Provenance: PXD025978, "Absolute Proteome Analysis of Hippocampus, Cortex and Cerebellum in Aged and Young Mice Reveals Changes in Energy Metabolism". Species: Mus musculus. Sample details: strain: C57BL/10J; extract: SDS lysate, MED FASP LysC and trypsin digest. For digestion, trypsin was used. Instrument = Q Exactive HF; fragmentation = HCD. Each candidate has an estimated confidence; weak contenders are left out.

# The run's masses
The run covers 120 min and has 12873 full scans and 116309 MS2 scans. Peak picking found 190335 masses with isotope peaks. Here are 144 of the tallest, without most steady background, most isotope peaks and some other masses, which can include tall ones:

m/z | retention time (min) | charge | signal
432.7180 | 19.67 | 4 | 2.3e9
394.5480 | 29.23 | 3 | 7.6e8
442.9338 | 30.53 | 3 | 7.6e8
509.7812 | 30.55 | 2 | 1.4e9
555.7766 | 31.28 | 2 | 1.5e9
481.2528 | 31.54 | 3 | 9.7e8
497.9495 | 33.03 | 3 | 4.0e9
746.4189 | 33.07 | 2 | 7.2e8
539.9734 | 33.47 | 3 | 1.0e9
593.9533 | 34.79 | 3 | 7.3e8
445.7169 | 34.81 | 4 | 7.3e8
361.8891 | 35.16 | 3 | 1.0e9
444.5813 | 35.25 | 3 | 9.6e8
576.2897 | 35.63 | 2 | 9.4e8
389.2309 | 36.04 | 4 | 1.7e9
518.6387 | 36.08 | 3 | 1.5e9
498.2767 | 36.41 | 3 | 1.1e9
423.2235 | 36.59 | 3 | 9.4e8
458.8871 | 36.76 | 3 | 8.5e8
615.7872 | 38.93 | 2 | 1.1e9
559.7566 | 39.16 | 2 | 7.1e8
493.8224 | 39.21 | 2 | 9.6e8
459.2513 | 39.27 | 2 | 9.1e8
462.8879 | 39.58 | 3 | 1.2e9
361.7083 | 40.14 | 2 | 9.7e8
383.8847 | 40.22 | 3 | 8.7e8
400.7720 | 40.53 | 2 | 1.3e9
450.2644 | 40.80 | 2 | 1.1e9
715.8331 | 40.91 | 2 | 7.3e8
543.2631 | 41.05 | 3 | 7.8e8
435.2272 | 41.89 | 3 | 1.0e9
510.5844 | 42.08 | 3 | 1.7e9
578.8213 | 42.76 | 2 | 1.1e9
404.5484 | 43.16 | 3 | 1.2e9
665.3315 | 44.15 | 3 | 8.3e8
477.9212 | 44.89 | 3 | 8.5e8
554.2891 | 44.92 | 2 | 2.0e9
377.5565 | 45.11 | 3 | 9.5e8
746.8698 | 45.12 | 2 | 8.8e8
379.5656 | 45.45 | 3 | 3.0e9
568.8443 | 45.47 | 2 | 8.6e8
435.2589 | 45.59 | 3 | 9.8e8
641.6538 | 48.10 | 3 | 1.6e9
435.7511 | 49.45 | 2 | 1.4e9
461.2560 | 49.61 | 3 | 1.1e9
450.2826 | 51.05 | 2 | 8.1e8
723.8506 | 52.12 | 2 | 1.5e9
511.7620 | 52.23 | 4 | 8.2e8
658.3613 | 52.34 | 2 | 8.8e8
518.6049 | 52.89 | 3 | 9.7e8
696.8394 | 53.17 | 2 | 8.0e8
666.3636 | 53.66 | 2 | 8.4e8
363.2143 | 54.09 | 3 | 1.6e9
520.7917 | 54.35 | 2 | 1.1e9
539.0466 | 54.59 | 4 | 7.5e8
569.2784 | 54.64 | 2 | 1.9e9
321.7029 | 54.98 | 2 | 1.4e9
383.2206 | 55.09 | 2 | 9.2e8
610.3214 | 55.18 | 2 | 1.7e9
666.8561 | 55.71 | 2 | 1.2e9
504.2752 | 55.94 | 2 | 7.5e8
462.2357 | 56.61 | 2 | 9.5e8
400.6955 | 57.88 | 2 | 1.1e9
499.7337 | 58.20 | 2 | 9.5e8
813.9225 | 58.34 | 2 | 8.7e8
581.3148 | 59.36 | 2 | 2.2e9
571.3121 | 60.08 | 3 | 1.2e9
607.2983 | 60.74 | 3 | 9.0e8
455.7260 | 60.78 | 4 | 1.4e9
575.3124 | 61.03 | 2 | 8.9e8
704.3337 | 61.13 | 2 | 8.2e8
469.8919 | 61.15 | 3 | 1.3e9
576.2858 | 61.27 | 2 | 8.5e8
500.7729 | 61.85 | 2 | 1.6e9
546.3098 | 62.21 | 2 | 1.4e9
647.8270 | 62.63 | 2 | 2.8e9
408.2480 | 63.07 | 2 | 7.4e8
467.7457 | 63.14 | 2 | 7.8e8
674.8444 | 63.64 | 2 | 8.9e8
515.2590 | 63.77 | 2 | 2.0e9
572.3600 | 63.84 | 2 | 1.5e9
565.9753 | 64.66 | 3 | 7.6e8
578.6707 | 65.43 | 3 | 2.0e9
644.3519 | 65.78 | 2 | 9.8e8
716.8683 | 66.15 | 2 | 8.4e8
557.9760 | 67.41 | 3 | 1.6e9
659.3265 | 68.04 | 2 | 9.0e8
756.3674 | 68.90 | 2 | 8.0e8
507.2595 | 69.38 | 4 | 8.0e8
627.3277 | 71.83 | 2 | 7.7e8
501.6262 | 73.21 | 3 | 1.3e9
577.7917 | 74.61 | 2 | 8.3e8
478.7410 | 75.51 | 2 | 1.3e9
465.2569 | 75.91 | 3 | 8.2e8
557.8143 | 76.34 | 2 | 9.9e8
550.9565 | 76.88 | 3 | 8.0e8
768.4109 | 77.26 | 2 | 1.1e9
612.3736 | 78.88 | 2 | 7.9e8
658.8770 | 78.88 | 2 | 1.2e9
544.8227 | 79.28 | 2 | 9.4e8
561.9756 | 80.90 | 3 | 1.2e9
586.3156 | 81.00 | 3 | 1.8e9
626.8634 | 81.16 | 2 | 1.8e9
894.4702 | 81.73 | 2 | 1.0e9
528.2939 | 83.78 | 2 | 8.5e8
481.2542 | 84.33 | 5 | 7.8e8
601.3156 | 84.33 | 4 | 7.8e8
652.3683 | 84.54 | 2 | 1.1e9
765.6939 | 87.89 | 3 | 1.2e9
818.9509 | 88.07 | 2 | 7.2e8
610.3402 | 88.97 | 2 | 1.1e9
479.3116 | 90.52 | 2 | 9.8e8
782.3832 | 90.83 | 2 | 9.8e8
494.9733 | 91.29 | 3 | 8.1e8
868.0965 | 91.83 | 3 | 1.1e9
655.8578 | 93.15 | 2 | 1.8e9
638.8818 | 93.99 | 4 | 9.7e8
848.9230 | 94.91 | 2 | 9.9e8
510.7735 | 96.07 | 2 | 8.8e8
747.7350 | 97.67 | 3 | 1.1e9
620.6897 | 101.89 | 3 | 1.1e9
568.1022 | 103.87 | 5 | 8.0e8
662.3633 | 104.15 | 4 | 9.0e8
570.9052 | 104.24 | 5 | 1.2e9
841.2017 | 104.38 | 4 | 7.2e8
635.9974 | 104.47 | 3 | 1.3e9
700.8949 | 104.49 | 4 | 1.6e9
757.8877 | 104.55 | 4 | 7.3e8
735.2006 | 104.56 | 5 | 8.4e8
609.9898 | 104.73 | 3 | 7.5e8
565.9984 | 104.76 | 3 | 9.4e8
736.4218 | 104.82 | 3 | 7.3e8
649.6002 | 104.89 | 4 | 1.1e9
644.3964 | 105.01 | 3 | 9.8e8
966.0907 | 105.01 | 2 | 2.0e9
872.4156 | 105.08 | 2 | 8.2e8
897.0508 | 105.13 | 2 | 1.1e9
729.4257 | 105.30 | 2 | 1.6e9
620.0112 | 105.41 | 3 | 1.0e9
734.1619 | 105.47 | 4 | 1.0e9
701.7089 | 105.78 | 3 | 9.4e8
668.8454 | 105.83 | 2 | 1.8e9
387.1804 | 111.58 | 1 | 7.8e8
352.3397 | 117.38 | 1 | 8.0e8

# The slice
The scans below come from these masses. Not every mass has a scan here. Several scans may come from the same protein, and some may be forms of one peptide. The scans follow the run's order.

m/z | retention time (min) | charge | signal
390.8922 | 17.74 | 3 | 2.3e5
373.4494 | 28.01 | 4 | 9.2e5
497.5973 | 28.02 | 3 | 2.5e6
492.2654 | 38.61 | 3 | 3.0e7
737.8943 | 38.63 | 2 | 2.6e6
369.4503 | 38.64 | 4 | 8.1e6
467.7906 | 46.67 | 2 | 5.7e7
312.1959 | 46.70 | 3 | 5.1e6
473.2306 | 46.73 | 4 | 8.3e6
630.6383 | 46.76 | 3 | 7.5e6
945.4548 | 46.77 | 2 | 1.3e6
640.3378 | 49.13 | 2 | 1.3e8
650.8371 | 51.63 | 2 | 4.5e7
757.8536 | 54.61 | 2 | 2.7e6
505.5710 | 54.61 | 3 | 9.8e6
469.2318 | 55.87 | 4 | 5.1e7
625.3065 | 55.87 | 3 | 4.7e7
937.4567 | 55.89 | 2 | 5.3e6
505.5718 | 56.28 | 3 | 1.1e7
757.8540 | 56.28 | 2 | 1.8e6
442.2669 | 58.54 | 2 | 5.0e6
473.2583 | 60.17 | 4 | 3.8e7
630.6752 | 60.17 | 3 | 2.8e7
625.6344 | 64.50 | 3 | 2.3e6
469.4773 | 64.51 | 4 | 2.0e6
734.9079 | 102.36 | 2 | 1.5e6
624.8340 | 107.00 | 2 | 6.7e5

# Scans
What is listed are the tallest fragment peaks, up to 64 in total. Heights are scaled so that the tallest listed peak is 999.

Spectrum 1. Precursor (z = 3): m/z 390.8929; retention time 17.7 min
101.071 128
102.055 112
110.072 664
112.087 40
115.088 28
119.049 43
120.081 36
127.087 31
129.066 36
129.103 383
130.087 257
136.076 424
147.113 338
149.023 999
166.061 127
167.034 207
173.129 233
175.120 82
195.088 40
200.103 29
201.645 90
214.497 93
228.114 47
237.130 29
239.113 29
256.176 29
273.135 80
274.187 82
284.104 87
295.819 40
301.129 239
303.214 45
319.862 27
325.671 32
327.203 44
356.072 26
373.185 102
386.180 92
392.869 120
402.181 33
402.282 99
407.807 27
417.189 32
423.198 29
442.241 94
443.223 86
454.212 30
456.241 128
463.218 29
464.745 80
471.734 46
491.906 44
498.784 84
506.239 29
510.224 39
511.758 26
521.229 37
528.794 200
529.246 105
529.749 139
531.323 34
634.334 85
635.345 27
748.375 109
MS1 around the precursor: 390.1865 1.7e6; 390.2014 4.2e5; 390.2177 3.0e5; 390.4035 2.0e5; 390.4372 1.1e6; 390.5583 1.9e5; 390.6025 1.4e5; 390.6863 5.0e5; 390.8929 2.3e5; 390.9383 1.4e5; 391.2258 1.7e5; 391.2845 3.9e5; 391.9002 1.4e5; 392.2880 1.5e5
Labelled peaks: none made
Candidates, best first: none found

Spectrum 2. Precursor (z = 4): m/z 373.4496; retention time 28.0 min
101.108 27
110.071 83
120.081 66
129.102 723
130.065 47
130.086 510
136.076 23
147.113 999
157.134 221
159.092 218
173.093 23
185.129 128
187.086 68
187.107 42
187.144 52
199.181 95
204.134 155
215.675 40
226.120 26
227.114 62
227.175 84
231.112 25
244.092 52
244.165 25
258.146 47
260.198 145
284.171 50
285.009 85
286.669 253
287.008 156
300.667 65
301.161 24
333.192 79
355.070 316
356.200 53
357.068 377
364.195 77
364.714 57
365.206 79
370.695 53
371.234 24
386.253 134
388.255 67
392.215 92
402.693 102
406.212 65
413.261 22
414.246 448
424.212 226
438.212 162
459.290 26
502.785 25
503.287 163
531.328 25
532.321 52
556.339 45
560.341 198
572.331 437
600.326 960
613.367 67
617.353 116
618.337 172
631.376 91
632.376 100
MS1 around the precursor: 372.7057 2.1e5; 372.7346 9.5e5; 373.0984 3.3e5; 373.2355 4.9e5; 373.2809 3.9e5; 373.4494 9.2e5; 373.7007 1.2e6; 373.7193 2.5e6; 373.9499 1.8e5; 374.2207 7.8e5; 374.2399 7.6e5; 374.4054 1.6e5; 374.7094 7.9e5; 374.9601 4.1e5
Labelled peaks: K immonium = 101.11; y1-H2O = 129.10; y1-NH3 = 130.09; y1 = 147.11; y2 = 260.20; y3-NH3 = 371.23; y3 = 388.26; b6²⁺ = 402.69; b7²⁺ = 438.21; y4 = 503.29
Candidates, best first:
1. RQRM(+15.99)ESALDQLK, near certain, 99%
Protein: Transaldolase (Taldo1, Q93092)

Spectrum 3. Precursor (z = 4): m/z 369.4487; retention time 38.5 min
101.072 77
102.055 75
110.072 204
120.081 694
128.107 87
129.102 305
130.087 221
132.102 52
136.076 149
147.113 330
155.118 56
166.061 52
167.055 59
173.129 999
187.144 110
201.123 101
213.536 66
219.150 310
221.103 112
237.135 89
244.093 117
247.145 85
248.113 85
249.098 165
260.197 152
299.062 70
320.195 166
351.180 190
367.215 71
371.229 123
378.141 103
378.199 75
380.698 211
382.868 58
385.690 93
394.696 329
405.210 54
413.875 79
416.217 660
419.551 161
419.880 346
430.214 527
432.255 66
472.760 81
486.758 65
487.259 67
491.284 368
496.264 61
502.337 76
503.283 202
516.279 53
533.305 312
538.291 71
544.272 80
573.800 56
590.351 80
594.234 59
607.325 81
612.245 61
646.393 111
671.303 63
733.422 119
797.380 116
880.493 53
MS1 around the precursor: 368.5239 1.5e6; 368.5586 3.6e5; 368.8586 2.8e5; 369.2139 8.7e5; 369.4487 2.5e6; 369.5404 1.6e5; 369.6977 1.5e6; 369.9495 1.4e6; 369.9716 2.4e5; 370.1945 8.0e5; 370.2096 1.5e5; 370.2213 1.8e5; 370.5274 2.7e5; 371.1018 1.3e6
Relative to scan 2, the neutral mass is about 16.00 Da lighter. Shared peaks include that scan's y1, y2 and y4. Moved by the same mass, divided by the ion's charge: that scan's b6²⁺ to 394.70, b7²⁺ to 430.21.
Labelled peaks: Q immonium = 101.07; E immonium = 102.06; y1-H2O = 129.10; y1-NH3 = 130.09; y1 = 147.11; y2 = 260.20; b5²⁺ = 351.18; y3-NH3 = 371.23; b6-H2O²⁺ = 385.69; b6²⁺ = 394.70; b7²⁺ = 430.21; b8²⁺ = 486.76; b8²⁺ isotope = 487.26; y4 = 503.28; b9²⁺ = 544.27
Candidates, best first:
1. RQRMESALDQLK, very likely, 90%
Protein: Transaldolase (Taldo1, Q93092)

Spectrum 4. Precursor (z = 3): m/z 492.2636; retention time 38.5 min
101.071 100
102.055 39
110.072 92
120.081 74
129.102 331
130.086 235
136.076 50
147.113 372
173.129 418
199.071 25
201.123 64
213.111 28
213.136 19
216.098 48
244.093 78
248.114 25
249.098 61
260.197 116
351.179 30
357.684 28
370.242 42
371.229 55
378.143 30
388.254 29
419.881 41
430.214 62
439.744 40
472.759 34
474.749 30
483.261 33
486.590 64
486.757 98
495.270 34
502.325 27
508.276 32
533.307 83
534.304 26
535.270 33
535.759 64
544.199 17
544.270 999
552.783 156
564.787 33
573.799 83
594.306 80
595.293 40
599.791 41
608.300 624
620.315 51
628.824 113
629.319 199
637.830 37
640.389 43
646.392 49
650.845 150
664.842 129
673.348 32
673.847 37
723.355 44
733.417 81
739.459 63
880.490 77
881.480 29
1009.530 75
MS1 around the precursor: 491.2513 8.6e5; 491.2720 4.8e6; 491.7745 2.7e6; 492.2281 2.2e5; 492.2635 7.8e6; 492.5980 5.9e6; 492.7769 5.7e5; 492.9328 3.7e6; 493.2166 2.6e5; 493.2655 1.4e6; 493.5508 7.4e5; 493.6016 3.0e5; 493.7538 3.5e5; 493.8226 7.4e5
Same neutral mass as scan 3, at another charge and at about the same time. The peaks in common include scan 3's b5²⁺, b7²⁺, b8²⁺, b9²⁺, y1 and y2.
Labelled peaks: Q immonium = 101.07; E immonium = 102.06; y1-H2O = 129.10; y1-NH3 = 130.09; y1 = 147.11; DQ-CO internal = 216.10; DQ internal = 244.09; y2 = 260.20; b5²⁺ = 351.18; y3-NH3 = 371.23; y3 = 388.25; b7²⁺ = 430.21; precursor-NH3³⁺ = 486.59; b8²⁺ = 486.76; b9-H2O²⁺ = 535.27; b9-NH3²⁺ = 535.76; b9²⁺ = 544.27; b10-NH3²⁺ = 599.79; b10²⁺ = 608.30; b11²⁺ = 664.84
Candidates, best first:
1. RQRMESALDQLK, near certain, 99%
Protein: Transaldolase (Taldo1, Q93092)

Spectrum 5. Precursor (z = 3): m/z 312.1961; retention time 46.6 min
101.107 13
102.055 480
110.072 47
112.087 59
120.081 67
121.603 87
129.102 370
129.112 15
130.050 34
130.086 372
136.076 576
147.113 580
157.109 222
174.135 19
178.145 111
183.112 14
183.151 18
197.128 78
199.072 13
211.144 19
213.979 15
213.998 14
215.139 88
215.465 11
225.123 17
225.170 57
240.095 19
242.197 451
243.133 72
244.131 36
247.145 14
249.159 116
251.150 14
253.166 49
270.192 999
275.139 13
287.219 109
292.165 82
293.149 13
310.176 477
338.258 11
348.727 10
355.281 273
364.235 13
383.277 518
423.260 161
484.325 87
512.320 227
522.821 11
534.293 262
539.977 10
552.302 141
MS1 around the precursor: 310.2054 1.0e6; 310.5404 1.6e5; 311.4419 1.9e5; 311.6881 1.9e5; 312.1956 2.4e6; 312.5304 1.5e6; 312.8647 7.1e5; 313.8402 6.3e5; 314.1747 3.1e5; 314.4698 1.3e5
Labelled peaks: K immonium = 101.11; E immonium = 102.06; R-NH3 immonium = 112.09; y1-H2O = 129.10; a1 = 129.11; y1-NH3 = 130.09; Y immonium = 136.08; y1 = 147.11; IE-CO internal = 215.14; IE-H2O internal = 225.12; a2 = 242.20; IE internal = 243.13; b2-NH3 = 253.17; b2 = 270.19; y2-H2O = 292.17; y2-NH3 = 293.15; y2 = 310.18; a3 = 355.28; b3 = 383.28; y3 = 423.26; a4 = 484.33; b4 = 512.32; y4-H2O = 534.29; y4 = 552.30
Candidates, best first:
1. RLIELYK, near certain, 98%
Protein: Transaldolase (Taldo1, Q93092)

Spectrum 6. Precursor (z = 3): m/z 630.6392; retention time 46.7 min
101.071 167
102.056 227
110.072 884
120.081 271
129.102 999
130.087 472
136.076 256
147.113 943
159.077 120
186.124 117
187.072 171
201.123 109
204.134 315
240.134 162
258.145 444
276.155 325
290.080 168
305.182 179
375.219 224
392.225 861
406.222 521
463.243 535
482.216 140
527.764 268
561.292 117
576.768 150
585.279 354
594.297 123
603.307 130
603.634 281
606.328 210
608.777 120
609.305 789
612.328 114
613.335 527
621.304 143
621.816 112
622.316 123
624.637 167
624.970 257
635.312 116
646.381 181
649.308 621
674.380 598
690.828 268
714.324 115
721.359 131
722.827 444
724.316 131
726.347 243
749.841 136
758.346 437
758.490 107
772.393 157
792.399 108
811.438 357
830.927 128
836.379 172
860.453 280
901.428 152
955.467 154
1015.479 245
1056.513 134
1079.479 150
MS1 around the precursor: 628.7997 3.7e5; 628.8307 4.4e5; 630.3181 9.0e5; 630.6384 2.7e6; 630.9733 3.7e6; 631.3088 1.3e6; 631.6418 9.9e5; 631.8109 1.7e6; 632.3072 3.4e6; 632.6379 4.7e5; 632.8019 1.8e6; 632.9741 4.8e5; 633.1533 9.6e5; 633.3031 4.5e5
Labelled peaks: Q immonium = 101.07; E immonium = 102.06; H immonium = 110.07; F immonium = 120.08; y1-H2O = 129.10; y1-NH3 = 130.09; y1 = 147.11; y2-H2O = 258.15; y2 = 276.16; b3 = 375.22; b6²⁺ = 406.22; b7²⁺ = 463.24; b8²⁺ = 527.76; b4 = 561.29; b9-NH3²⁺ = 576.77; b9²⁺ = 585.28; precursor-CH4SO³⁺ = 609.31; precursor-H2O³⁺ = 624.64; precursor-NH3³⁺ = 624.97; a5 = 646.38; b10²⁺ = 649.31; b5 = 674.38; y6 = 721.36; b11²⁺ = 722.83; b12-NH3²⁺ = 749.84; b12²⁺ = 758.35; b6 = 811.44; y7 = 836.38; y14-NH3²⁺ = 901.43; y9 = 1079.48
Candidates, best first:
1. AFRWLHNEDQM(+15.99)AVEK, near certain, 99%
Protein: Transaldolase (Taldo1, Q93092)

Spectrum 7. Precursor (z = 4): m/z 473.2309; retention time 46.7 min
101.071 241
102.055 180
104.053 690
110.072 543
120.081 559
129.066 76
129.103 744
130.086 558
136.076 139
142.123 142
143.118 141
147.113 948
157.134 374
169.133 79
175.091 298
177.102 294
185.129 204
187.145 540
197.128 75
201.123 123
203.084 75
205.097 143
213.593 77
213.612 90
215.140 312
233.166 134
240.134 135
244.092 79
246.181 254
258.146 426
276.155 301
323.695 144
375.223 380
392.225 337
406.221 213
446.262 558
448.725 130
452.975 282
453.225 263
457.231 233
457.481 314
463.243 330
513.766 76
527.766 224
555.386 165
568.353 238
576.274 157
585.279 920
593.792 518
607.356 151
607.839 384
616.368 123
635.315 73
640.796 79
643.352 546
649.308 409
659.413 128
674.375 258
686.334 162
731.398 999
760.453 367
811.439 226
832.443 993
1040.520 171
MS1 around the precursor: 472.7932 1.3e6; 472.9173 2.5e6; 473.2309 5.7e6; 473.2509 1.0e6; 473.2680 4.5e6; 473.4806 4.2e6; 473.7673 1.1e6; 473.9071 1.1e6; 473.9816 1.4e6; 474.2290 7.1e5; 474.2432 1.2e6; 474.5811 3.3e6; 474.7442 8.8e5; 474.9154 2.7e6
Same neutral mass as scan 6, in a different charge state and at about the same time. Recurring here: scan 6's b6, b6²⁺, b7²⁺, b8²⁺, b9²⁺, b10²⁺, y1 and y2.
Labelled peaks: Q immonium = 101.07; E immonium = 102.06; M immonium = 104.05; H immonium = 110.07; F immonium = 120.08; y1-H2O = 129.10; y1-NH3 = 130.09; y1 = 147.11; y2-H2O = 258.15; y2 = 276.16; y3 = 375.22; b6²⁺ = 406.22; y4 = 446.26; precursor-CH4SO⁴⁺ = 457.23; precursor-CH4SO⁴⁺ isotope = 457.48; b7²⁺ = 463.24; b8²⁺ = 527.77; y5-NH3 = 576.27; b9²⁺ = 585.28; b10-NH3²⁺ = 640.80; b10²⁺ = 649.31; b5 = 674.38; b6 = 811.44
Candidates, best first:
1. AFRWLHNEDQM(+15.99)AVEK, near certain, 99%
Protein: Transaldolase (Taldo1, Q93092)

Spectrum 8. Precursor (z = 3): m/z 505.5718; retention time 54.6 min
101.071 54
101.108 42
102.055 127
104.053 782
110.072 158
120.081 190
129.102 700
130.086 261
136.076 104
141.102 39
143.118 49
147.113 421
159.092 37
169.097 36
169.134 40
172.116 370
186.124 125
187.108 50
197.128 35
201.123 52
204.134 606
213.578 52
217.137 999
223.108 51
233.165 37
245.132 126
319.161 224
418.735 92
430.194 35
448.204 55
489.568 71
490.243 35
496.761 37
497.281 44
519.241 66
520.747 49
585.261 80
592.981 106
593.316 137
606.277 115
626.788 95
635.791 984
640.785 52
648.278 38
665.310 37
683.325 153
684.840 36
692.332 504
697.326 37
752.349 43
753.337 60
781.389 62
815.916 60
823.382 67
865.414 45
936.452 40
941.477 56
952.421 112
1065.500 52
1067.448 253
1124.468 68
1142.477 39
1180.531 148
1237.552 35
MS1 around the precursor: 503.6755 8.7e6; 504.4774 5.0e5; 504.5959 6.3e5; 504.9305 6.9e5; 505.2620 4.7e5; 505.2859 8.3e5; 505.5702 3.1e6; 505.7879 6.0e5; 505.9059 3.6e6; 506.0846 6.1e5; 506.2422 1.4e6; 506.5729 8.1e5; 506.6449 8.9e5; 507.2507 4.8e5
Labelled peaks: K immonium = 101.11; E immonium = 102.06; M immonium = 104.05; F immonium = 120.08; y1-H2O = 129.10; y1-NH3 = 130.09; y1 = 147.11; y2-H2O = 186.12; y2-NH3 = 187.11; y2 = 204.13; a2 = 217.14; b2 = 245.13; y3 = 319.16; y4-H2O = 430.19; y4 = 448.20; y5 = 519.24; y9²⁺ = 520.75; y10²⁺ = 585.26; y6 = 606.28; y11-H2O²⁺ = 626.79; y11²⁺ = 635.79; y12-H2O²⁺ = 683.33; y12²⁺ = 692.33; y7 = 753.34
Candidates, best first:
1. MLTERMFSAEN(+0.98)GK, near certain, 99%
Protein: Transaldolase (Taldo1, Q93092)

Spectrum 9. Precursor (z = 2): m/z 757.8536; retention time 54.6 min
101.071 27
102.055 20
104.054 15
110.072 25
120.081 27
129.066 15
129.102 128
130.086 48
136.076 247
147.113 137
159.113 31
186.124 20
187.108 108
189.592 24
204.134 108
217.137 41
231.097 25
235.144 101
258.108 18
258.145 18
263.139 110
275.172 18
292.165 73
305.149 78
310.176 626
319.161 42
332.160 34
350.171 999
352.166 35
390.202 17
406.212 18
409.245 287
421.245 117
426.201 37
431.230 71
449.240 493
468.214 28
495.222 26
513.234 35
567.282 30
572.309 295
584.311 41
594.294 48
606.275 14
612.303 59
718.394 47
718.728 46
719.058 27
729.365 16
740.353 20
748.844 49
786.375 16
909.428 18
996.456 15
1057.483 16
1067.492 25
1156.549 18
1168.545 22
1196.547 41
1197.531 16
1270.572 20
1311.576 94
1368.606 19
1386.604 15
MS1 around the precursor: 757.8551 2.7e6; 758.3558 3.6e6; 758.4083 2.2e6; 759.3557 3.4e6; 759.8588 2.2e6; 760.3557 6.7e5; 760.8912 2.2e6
Same neutral mass as scan 8, at another charge and at about the same time. The peaks in common include scan 8's y1, y2, y3 and y6.
Labelled peaks: E immonium = 102.06; M immonium = 104.05; F immonium = 120.08; y1-H2O = 129.10; y1-NH3 = 130.09; y1 = 147.11; y2-H2O = 186.12; y2-NH3 = 187.11; y2 = 204.13; a2 = 217.14; y3 = 319.16; y6 = 606.28; precursor-H2O²⁺ = 748.84; b7 = 909.43; b8 = 996.46; b9 = 1067.49; a10 = 1168.55; b10 = 1196.55; y11 = 1270.57; b11 = 1311.58; b12 = 1368.61
Candidates, best first:
1. MLTERMFSAEN(+0.98)GK, near certain, 99%
Protein: Transaldolase (Taldo1, Q93092)

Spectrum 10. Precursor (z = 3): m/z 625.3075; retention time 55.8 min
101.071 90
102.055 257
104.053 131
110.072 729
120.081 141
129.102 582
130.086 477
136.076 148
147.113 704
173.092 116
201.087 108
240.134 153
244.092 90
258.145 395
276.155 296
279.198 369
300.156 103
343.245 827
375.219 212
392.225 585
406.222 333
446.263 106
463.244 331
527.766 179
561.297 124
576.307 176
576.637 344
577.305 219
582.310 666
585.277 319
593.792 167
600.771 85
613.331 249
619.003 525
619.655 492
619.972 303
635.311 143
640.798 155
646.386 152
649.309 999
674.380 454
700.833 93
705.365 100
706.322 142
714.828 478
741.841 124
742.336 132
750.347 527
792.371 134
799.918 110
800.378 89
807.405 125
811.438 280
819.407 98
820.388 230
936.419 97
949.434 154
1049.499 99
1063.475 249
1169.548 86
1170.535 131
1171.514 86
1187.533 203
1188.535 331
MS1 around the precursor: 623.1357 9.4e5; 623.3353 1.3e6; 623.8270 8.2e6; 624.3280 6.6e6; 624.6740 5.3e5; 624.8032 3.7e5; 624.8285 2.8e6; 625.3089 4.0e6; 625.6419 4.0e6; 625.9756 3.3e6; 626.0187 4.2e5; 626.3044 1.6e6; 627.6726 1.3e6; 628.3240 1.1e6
Compared with scan 7, this peptide measures about 15.99 Da lighter. Shared peaks include that scan's b6²⁺, b7²⁺, b8²⁺, b9²⁺, b10²⁺, y1, y2 and y4.
Labelled peaks: Q immonium = 101.07; E immonium = 102.06; M immonium = 104.05; H immonium = 110.07; F immonium = 120.08; y1-H2O = 129.10; y1-NH3 = 130.09; y1 = 147.11; NE internal = 244.09; y2-H2O = 258.15; y2 = 276.16; AVE internal = 300.16; b3 = 375.22; b6²⁺ = 406.22; y4 = 446.26; b7²⁺ = 463.24; b8²⁺ = 527.77; b4 = 561.30; y5 = 577.31; b9²⁺ = 585.28; y10²⁺ = 600.77; b10-NH3²⁺ = 640.80; a5 = 646.39; b10²⁺ = 649.31; b5 = 674.38; y6 = 705.37; b11-NH3²⁺ = 706.32; b11²⁺ = 714.83; b12-NH3²⁺ = 741.84; b12-NH3²⁺ isotope = 742.34; b12²⁺ = 750.35; b6 = 811.44; y13-H2O²⁺ = 819.41; y7 = 820.39; y8 = 949.43; y9 = 1063.48; b9 = 1169.55
Candidates, best first:
1. AFRWLHNEDQMAVEK, near certain, 99%
Protein: Transaldolase (Taldo1, Q93092)

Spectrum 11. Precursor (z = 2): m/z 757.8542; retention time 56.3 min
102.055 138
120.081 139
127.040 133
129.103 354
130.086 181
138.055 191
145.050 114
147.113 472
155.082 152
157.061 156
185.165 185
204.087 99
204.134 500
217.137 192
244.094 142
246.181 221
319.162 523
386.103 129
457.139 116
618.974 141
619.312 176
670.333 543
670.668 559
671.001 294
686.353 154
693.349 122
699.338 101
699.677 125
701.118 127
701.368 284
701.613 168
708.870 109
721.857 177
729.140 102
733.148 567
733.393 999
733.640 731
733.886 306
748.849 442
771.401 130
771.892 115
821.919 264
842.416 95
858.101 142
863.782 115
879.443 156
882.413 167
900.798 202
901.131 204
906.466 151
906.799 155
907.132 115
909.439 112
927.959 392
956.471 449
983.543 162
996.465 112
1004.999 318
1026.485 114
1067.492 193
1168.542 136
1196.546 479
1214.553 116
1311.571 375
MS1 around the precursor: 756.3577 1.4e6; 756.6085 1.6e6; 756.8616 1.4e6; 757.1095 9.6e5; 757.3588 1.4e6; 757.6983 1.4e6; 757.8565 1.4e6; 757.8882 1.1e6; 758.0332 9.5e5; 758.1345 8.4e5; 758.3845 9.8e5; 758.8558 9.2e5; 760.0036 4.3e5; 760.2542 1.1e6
Same neutral mass as scan 8, at another charge, but 2 min later. Recurring here: scan 8's y1, y2 and y3.
Labelled peaks: E immonium = 102.06; F immonium = 120.08; y1-H2O = 129.10; y1-NH3 = 130.09; y1 = 147.11; y2 = 204.13; a2 = 217.14; y3 = 319.16; precursor-H2O²⁺ = 748.85; b7 = 909.44; b8 = 996.47; b9 = 1067.49; a10 = 1168.54; b10 = 1196.55; b11 = 1311.57
Candidates, best first:
1. MLTERMFSAEN(+0.98)GK, near certain, 99%
Protein: Transaldolase (Taldo1, Q93092)

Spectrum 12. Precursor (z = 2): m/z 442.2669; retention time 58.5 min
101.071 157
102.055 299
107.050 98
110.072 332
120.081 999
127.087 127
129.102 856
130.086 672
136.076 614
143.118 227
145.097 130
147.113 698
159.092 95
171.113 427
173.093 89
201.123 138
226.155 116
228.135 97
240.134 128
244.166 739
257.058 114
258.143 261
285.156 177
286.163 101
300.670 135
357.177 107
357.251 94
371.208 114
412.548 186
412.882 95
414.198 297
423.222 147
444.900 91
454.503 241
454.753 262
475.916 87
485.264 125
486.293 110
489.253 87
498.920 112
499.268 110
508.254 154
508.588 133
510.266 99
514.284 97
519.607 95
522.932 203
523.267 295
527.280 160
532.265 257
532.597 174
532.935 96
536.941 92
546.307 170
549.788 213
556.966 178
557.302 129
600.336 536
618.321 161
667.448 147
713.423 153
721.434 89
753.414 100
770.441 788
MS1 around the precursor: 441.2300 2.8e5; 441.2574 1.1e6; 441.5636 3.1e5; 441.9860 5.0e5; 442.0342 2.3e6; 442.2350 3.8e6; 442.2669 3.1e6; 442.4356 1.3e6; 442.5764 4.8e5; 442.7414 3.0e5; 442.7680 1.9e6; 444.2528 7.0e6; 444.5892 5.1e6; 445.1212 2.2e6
Labelled peaks: E immonium = 102.06; y1-H2O = 129.10; y1-NH3 = 130.09; a2 = 143.12; y1 = 147.11; b2 = 171.11; y2-H2O = 226.16; y2 = 244.17; b3 = 285.16; NIE internal = 357.18; y3 = 357.25; GNIE internal = 414.20; y4 = 486.29; b5 = 527.28; y6 = 713.42; y7-NH3 = 753.41; y7 = 770.44
Candidates, best first:
1. IGNIEIPK, near certain, 99%
Protein: Translation factor Guf1, mitochondrial (Guf1, Q8C3X4)

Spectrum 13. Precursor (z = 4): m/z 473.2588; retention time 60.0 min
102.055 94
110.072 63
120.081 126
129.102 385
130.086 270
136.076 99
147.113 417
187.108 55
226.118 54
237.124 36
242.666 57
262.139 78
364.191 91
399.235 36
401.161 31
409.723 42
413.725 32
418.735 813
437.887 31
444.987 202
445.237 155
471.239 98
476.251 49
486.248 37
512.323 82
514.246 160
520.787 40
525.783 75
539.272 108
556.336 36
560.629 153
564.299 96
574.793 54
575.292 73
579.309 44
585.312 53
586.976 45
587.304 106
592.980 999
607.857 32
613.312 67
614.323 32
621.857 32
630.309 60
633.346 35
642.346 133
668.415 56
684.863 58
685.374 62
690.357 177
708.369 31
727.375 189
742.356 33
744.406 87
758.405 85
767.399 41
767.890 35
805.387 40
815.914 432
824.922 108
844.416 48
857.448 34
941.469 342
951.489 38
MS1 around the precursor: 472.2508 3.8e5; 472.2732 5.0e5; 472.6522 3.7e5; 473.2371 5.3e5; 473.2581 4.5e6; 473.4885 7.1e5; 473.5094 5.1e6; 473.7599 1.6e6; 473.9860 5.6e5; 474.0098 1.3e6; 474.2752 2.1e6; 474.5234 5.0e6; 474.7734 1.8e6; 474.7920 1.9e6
Labelled peaks: E immonium = 102.06; F immonium = 120.08; y1-H2O = 129.10; y1-NH3 = 130.09; y1 = 147.11; y2 = 262.14; y7²⁺ = 418.74; y16⁴⁺ = 444.99; y16⁴⁺ isotope = 445.24; y8²⁺ = 476.25; y9²⁺ = 525.78; y15³⁺ = 560.63; y16³⁺ = 592.98; y8 = 951.49
Candidates, best first:
1. IPGRVSTEVDARLSFDK, very likely, 90%
Protein: Transaldolase (Taldo1, Q93092)

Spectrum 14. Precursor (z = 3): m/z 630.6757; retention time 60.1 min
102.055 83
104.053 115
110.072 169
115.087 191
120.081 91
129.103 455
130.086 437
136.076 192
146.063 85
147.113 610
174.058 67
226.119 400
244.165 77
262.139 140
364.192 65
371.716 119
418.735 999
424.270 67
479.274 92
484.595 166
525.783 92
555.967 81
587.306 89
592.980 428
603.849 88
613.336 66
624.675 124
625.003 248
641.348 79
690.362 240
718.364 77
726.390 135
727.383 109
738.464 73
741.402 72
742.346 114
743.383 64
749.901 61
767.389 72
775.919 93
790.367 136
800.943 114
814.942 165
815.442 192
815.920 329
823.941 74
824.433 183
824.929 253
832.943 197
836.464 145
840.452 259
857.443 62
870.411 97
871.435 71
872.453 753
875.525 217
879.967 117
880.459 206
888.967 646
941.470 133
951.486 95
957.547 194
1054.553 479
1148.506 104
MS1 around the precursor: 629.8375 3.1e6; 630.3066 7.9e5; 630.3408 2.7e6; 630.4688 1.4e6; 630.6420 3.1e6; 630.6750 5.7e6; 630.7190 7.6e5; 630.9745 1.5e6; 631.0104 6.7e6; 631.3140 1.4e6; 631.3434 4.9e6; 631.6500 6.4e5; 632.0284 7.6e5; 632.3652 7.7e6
Same neutral mass as scan 13, in a different charge state and at about the same time. The peaks in common include that scan's y1, y2, y7²⁺, y8, y9²⁺ and y16³⁺.
Labelled peaks: E immonium = 102.06; F immonium = 120.08; y1-H2O = 129.10; y1-NH3 = 130.09; y1 = 147.11; y2 = 262.14; y7²⁺ = 418.74; b4 = 424.27; y9²⁺ = 525.78; y16³⁺ = 592.98; precursor-H2O³⁺ = 624.68; precursor-NH3³⁺ = 625.00; b12²⁺ = 641.35; b14²⁺ = 741.40; b15²⁺ = 814.94; b15²⁺ isotope = 815.44; y7 = 836.46; b8 = 840.45; b16²⁺ = 872.45; y16-H2O²⁺ = 879.97; y16-NH3²⁺ = 880.46; y16²⁺ = 888.97; y8 = 951.49; b10 = 1054.55
Candidates, best first:
1. IPGRVSTEVDARLSFDK, near certain, 99%
Protein: Transaldolase (Taldo1, Q93092)

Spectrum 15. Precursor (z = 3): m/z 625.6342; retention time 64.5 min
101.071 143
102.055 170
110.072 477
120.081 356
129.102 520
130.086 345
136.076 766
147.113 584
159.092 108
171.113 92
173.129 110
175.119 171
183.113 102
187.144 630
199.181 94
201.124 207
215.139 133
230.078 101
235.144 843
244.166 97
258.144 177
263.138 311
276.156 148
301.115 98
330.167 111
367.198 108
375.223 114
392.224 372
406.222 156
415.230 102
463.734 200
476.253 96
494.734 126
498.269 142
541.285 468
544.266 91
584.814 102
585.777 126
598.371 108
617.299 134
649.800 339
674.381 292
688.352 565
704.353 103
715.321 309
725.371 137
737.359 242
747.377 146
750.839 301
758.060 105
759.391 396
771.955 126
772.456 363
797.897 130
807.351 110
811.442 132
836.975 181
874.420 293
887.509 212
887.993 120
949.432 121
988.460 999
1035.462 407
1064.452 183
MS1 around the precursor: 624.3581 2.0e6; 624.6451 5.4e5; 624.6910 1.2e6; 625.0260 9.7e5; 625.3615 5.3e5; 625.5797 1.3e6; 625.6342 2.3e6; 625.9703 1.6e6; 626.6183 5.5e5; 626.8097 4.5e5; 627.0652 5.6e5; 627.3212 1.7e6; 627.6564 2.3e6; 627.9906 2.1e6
Against scan 10, this peptide measures about 0.98 Da heavier. The peaks in common include that scan's b5, b6, b6²⁺, y1, y2 and y8. Shifted by that mass, divided by the ion's charge: scan 10's b7²⁺ to 463.73, b9²⁺ to 585.78, b10²⁺ to 649.80, b11²⁺ to 715.32, b12²⁺ to 750.84.
Labelled peaks: Q immonium = 101.07; E immonium = 102.06; H immonium = 110.07; F immonium = 120.08; y1-H2O = 129.10; y1-NH3 = 130.09; y1 = 147.11; W immonium = 159.09; y2-H2O = 258.14; y2 = 276.16; y3 = 375.22; b6²⁺ = 406.22; b7²⁺ = 463.73; b4-NH3 = 544.27; b9²⁺ = 585.78; b10²⁺ = 649.80; b5 = 674.38; b11²⁺ = 715.32; b12²⁺ = 750.84; b6 = 811.44; y8 = 949.43; y9 = 1064.45
Candidates, best first:
1. AFRWLHN(+0.98)EDQMAVEK, near certain, 99%
Protein: Transaldolase (Taldo1, Q93092)

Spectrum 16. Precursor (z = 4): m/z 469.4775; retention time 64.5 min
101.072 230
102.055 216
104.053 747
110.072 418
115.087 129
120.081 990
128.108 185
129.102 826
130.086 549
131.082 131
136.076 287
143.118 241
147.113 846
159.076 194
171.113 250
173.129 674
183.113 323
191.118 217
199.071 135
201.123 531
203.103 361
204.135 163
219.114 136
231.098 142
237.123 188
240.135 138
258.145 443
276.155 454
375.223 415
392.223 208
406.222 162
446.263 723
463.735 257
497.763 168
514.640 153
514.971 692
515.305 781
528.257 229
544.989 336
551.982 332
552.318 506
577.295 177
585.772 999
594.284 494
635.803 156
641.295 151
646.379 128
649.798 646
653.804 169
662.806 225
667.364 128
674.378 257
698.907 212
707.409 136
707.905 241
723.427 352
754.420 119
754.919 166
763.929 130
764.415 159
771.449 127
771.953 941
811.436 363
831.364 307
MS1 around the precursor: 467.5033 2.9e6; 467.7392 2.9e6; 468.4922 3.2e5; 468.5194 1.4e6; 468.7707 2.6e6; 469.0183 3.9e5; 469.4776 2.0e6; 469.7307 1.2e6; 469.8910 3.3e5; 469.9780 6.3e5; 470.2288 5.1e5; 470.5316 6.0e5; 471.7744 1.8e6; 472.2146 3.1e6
Same neutral mass as scan 15, in a different charge state and at about the same time. The peaks in common include that scan's b6, b6²⁺, b7²⁺, b9²⁺, b10²⁺, y1, y2 and y3.
Labelled peaks: Q immonium = 101.07; E immonium = 102.06; M immonium = 104.05; H immonium = 110.07; F immonium = 120.08; y1-H2O = 129.10; y1-NH3 = 130.09; AV-CO internal = 143.12; y1 = 147.11; AV internal = 171.11; a2 = 191.12; b2 = 219.11; y2-H2O = 258.15; y2 = 276.16; y3 = 375.22; b6²⁺ = 406.22; y4 = 446.26; b7²⁺ = 463.74; b8²⁺ = 528.26; b9²⁺ = 585.77; a5 = 646.38; b10²⁺ = 649.80; b5 = 674.38; b6 = 811.44
Candidates, best first:
1. AFRWLHN(+0.98)EDQMAVEK, near certain, 98%
Protein: Transaldolase (Taldo1, Q93092)

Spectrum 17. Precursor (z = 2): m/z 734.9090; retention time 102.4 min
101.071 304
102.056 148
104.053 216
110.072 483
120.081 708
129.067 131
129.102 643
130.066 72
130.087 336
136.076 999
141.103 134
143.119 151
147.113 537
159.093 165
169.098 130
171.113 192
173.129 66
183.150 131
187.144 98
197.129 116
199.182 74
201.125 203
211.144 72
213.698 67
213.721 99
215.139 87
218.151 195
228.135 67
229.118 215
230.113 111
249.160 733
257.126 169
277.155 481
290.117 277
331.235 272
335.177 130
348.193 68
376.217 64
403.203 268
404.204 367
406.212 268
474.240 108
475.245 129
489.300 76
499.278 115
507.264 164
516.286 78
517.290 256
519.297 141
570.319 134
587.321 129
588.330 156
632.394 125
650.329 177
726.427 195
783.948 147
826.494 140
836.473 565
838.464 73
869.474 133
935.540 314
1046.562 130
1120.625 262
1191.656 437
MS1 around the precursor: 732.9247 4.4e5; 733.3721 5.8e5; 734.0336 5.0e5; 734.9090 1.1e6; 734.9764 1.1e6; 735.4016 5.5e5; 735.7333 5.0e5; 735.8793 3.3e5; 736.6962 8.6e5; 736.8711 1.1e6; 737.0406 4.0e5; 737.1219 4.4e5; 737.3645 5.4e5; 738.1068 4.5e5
Labelled peaks: Q immonium = 101.07; M immonium = 104.05; F immonium = 120.08; AG internal = 129.07; y1-H2O = 129.10; y1-NH3 = 130.09; Y immonium = 136.08; y1 = 147.11; QV internal = 228.14; a2 = 249.16; AGQ internal = 257.13; b2 = 277.16; y3 = 335.18; b3 = 348.19; y4 = 406.21; y5 = 519.30; y8 = 836.47; y9 = 935.54; y10-NH3 = 1046.56; y11 = 1120.63; y12 = 1191.66
Candidates, best first:
1. LYAGQVGFLIAGMK as its M+1 isotope, near certain, 99%
Protein: Translation factor Guf1, mitochondrial (Guf1, Q8C3X4)

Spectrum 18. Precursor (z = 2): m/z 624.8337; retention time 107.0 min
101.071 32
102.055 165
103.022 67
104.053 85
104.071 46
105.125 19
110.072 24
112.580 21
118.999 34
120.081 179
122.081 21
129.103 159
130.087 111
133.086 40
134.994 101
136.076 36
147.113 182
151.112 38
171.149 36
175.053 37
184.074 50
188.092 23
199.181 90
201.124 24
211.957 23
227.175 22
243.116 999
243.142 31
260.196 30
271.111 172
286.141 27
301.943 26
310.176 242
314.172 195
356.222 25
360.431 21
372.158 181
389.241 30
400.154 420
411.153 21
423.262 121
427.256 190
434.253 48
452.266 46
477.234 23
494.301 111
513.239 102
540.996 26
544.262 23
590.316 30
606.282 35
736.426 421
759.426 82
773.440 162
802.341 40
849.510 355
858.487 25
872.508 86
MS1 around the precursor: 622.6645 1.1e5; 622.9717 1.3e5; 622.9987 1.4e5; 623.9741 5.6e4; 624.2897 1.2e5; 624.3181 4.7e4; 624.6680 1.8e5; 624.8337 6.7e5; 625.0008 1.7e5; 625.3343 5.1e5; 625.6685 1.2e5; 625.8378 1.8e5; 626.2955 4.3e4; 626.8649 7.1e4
Labelled peaks: none made
Candidates, best first: none found

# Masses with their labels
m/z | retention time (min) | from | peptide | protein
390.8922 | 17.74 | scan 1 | unassigned | -
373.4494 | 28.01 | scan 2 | RQRM(+15.99)ESALDQLK | Taldo1
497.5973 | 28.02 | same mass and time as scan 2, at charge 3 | RQRM(+15.99)ESALDQLK | Taldo1
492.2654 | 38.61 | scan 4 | RQRMESALDQLK | Taldo1
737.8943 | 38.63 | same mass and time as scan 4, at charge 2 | RQRMESALDQLK | Taldo1
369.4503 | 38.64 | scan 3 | RQRMESALDQLK | Taldo1
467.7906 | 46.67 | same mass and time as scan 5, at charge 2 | RLIELYK | Taldo1
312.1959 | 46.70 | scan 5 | RLIELYK | Taldo1
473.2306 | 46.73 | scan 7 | AFRWLHNEDQM(+15.99)AVEK | Taldo1
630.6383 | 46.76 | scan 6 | AFRWLHNEDQM(+15.99)AVEK | Taldo1
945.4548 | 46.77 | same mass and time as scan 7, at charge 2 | AFRWLHNEDQM(+15.99)AVEK | Taldo1
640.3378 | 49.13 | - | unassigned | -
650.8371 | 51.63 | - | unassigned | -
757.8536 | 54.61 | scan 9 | MLTERMFSAEN(+0.98)GK | Taldo1
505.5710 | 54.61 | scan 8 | MLTERMFSAEN(+0.98)GK | Taldo1
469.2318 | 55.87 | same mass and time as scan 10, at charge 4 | AFRWLHNEDQMAVEK | Taldo1
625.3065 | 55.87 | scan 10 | AFRWLHNEDQMAVEK | Taldo1
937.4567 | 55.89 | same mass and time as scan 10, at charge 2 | AFRWLHNEDQMAVEK | Taldo1
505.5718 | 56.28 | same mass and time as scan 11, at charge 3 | MLTERMFSAEN(+0.98)GK | Taldo1
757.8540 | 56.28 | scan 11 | MLTERMFSAEN(+0.98)GK | Taldo1
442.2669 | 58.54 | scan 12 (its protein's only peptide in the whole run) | IGNIEIPK | Guf1 (rests on one peptide)
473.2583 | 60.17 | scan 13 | IPGRVSTEVDARLSFDK | Taldo1
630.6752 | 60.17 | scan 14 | IPGRVSTEVDARLSFDK | Taldo1
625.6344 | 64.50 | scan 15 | AFRWLHN(+0.98)EDQMAVEK | Taldo1
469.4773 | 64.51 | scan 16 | AFRWLHN(+0.98)EDQMAVEK | Taldo1
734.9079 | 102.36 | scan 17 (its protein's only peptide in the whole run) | LYAGQVGFLIAGMK as its M+1 isotope | Guf1 (rests on one peptide)
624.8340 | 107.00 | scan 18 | unassigned | -

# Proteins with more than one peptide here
- Scans 2, 3, 4, 5, 6, 7, 8, 9, 10, 11, 13, 14, 15 and 16: 5 peptides of Transaldolase (Taldo1, Q93092). These scans cover residues 8-19, 99-115, 124-130, 293-307 and 325-337 of its 337 residues.
- Scans 12 and 17: 2 peptides of Translation factor Guf1, mitochondrial (Guf1, Q8C3X4). These scans cover residues 295-308 and 631-638 of its 651 residues.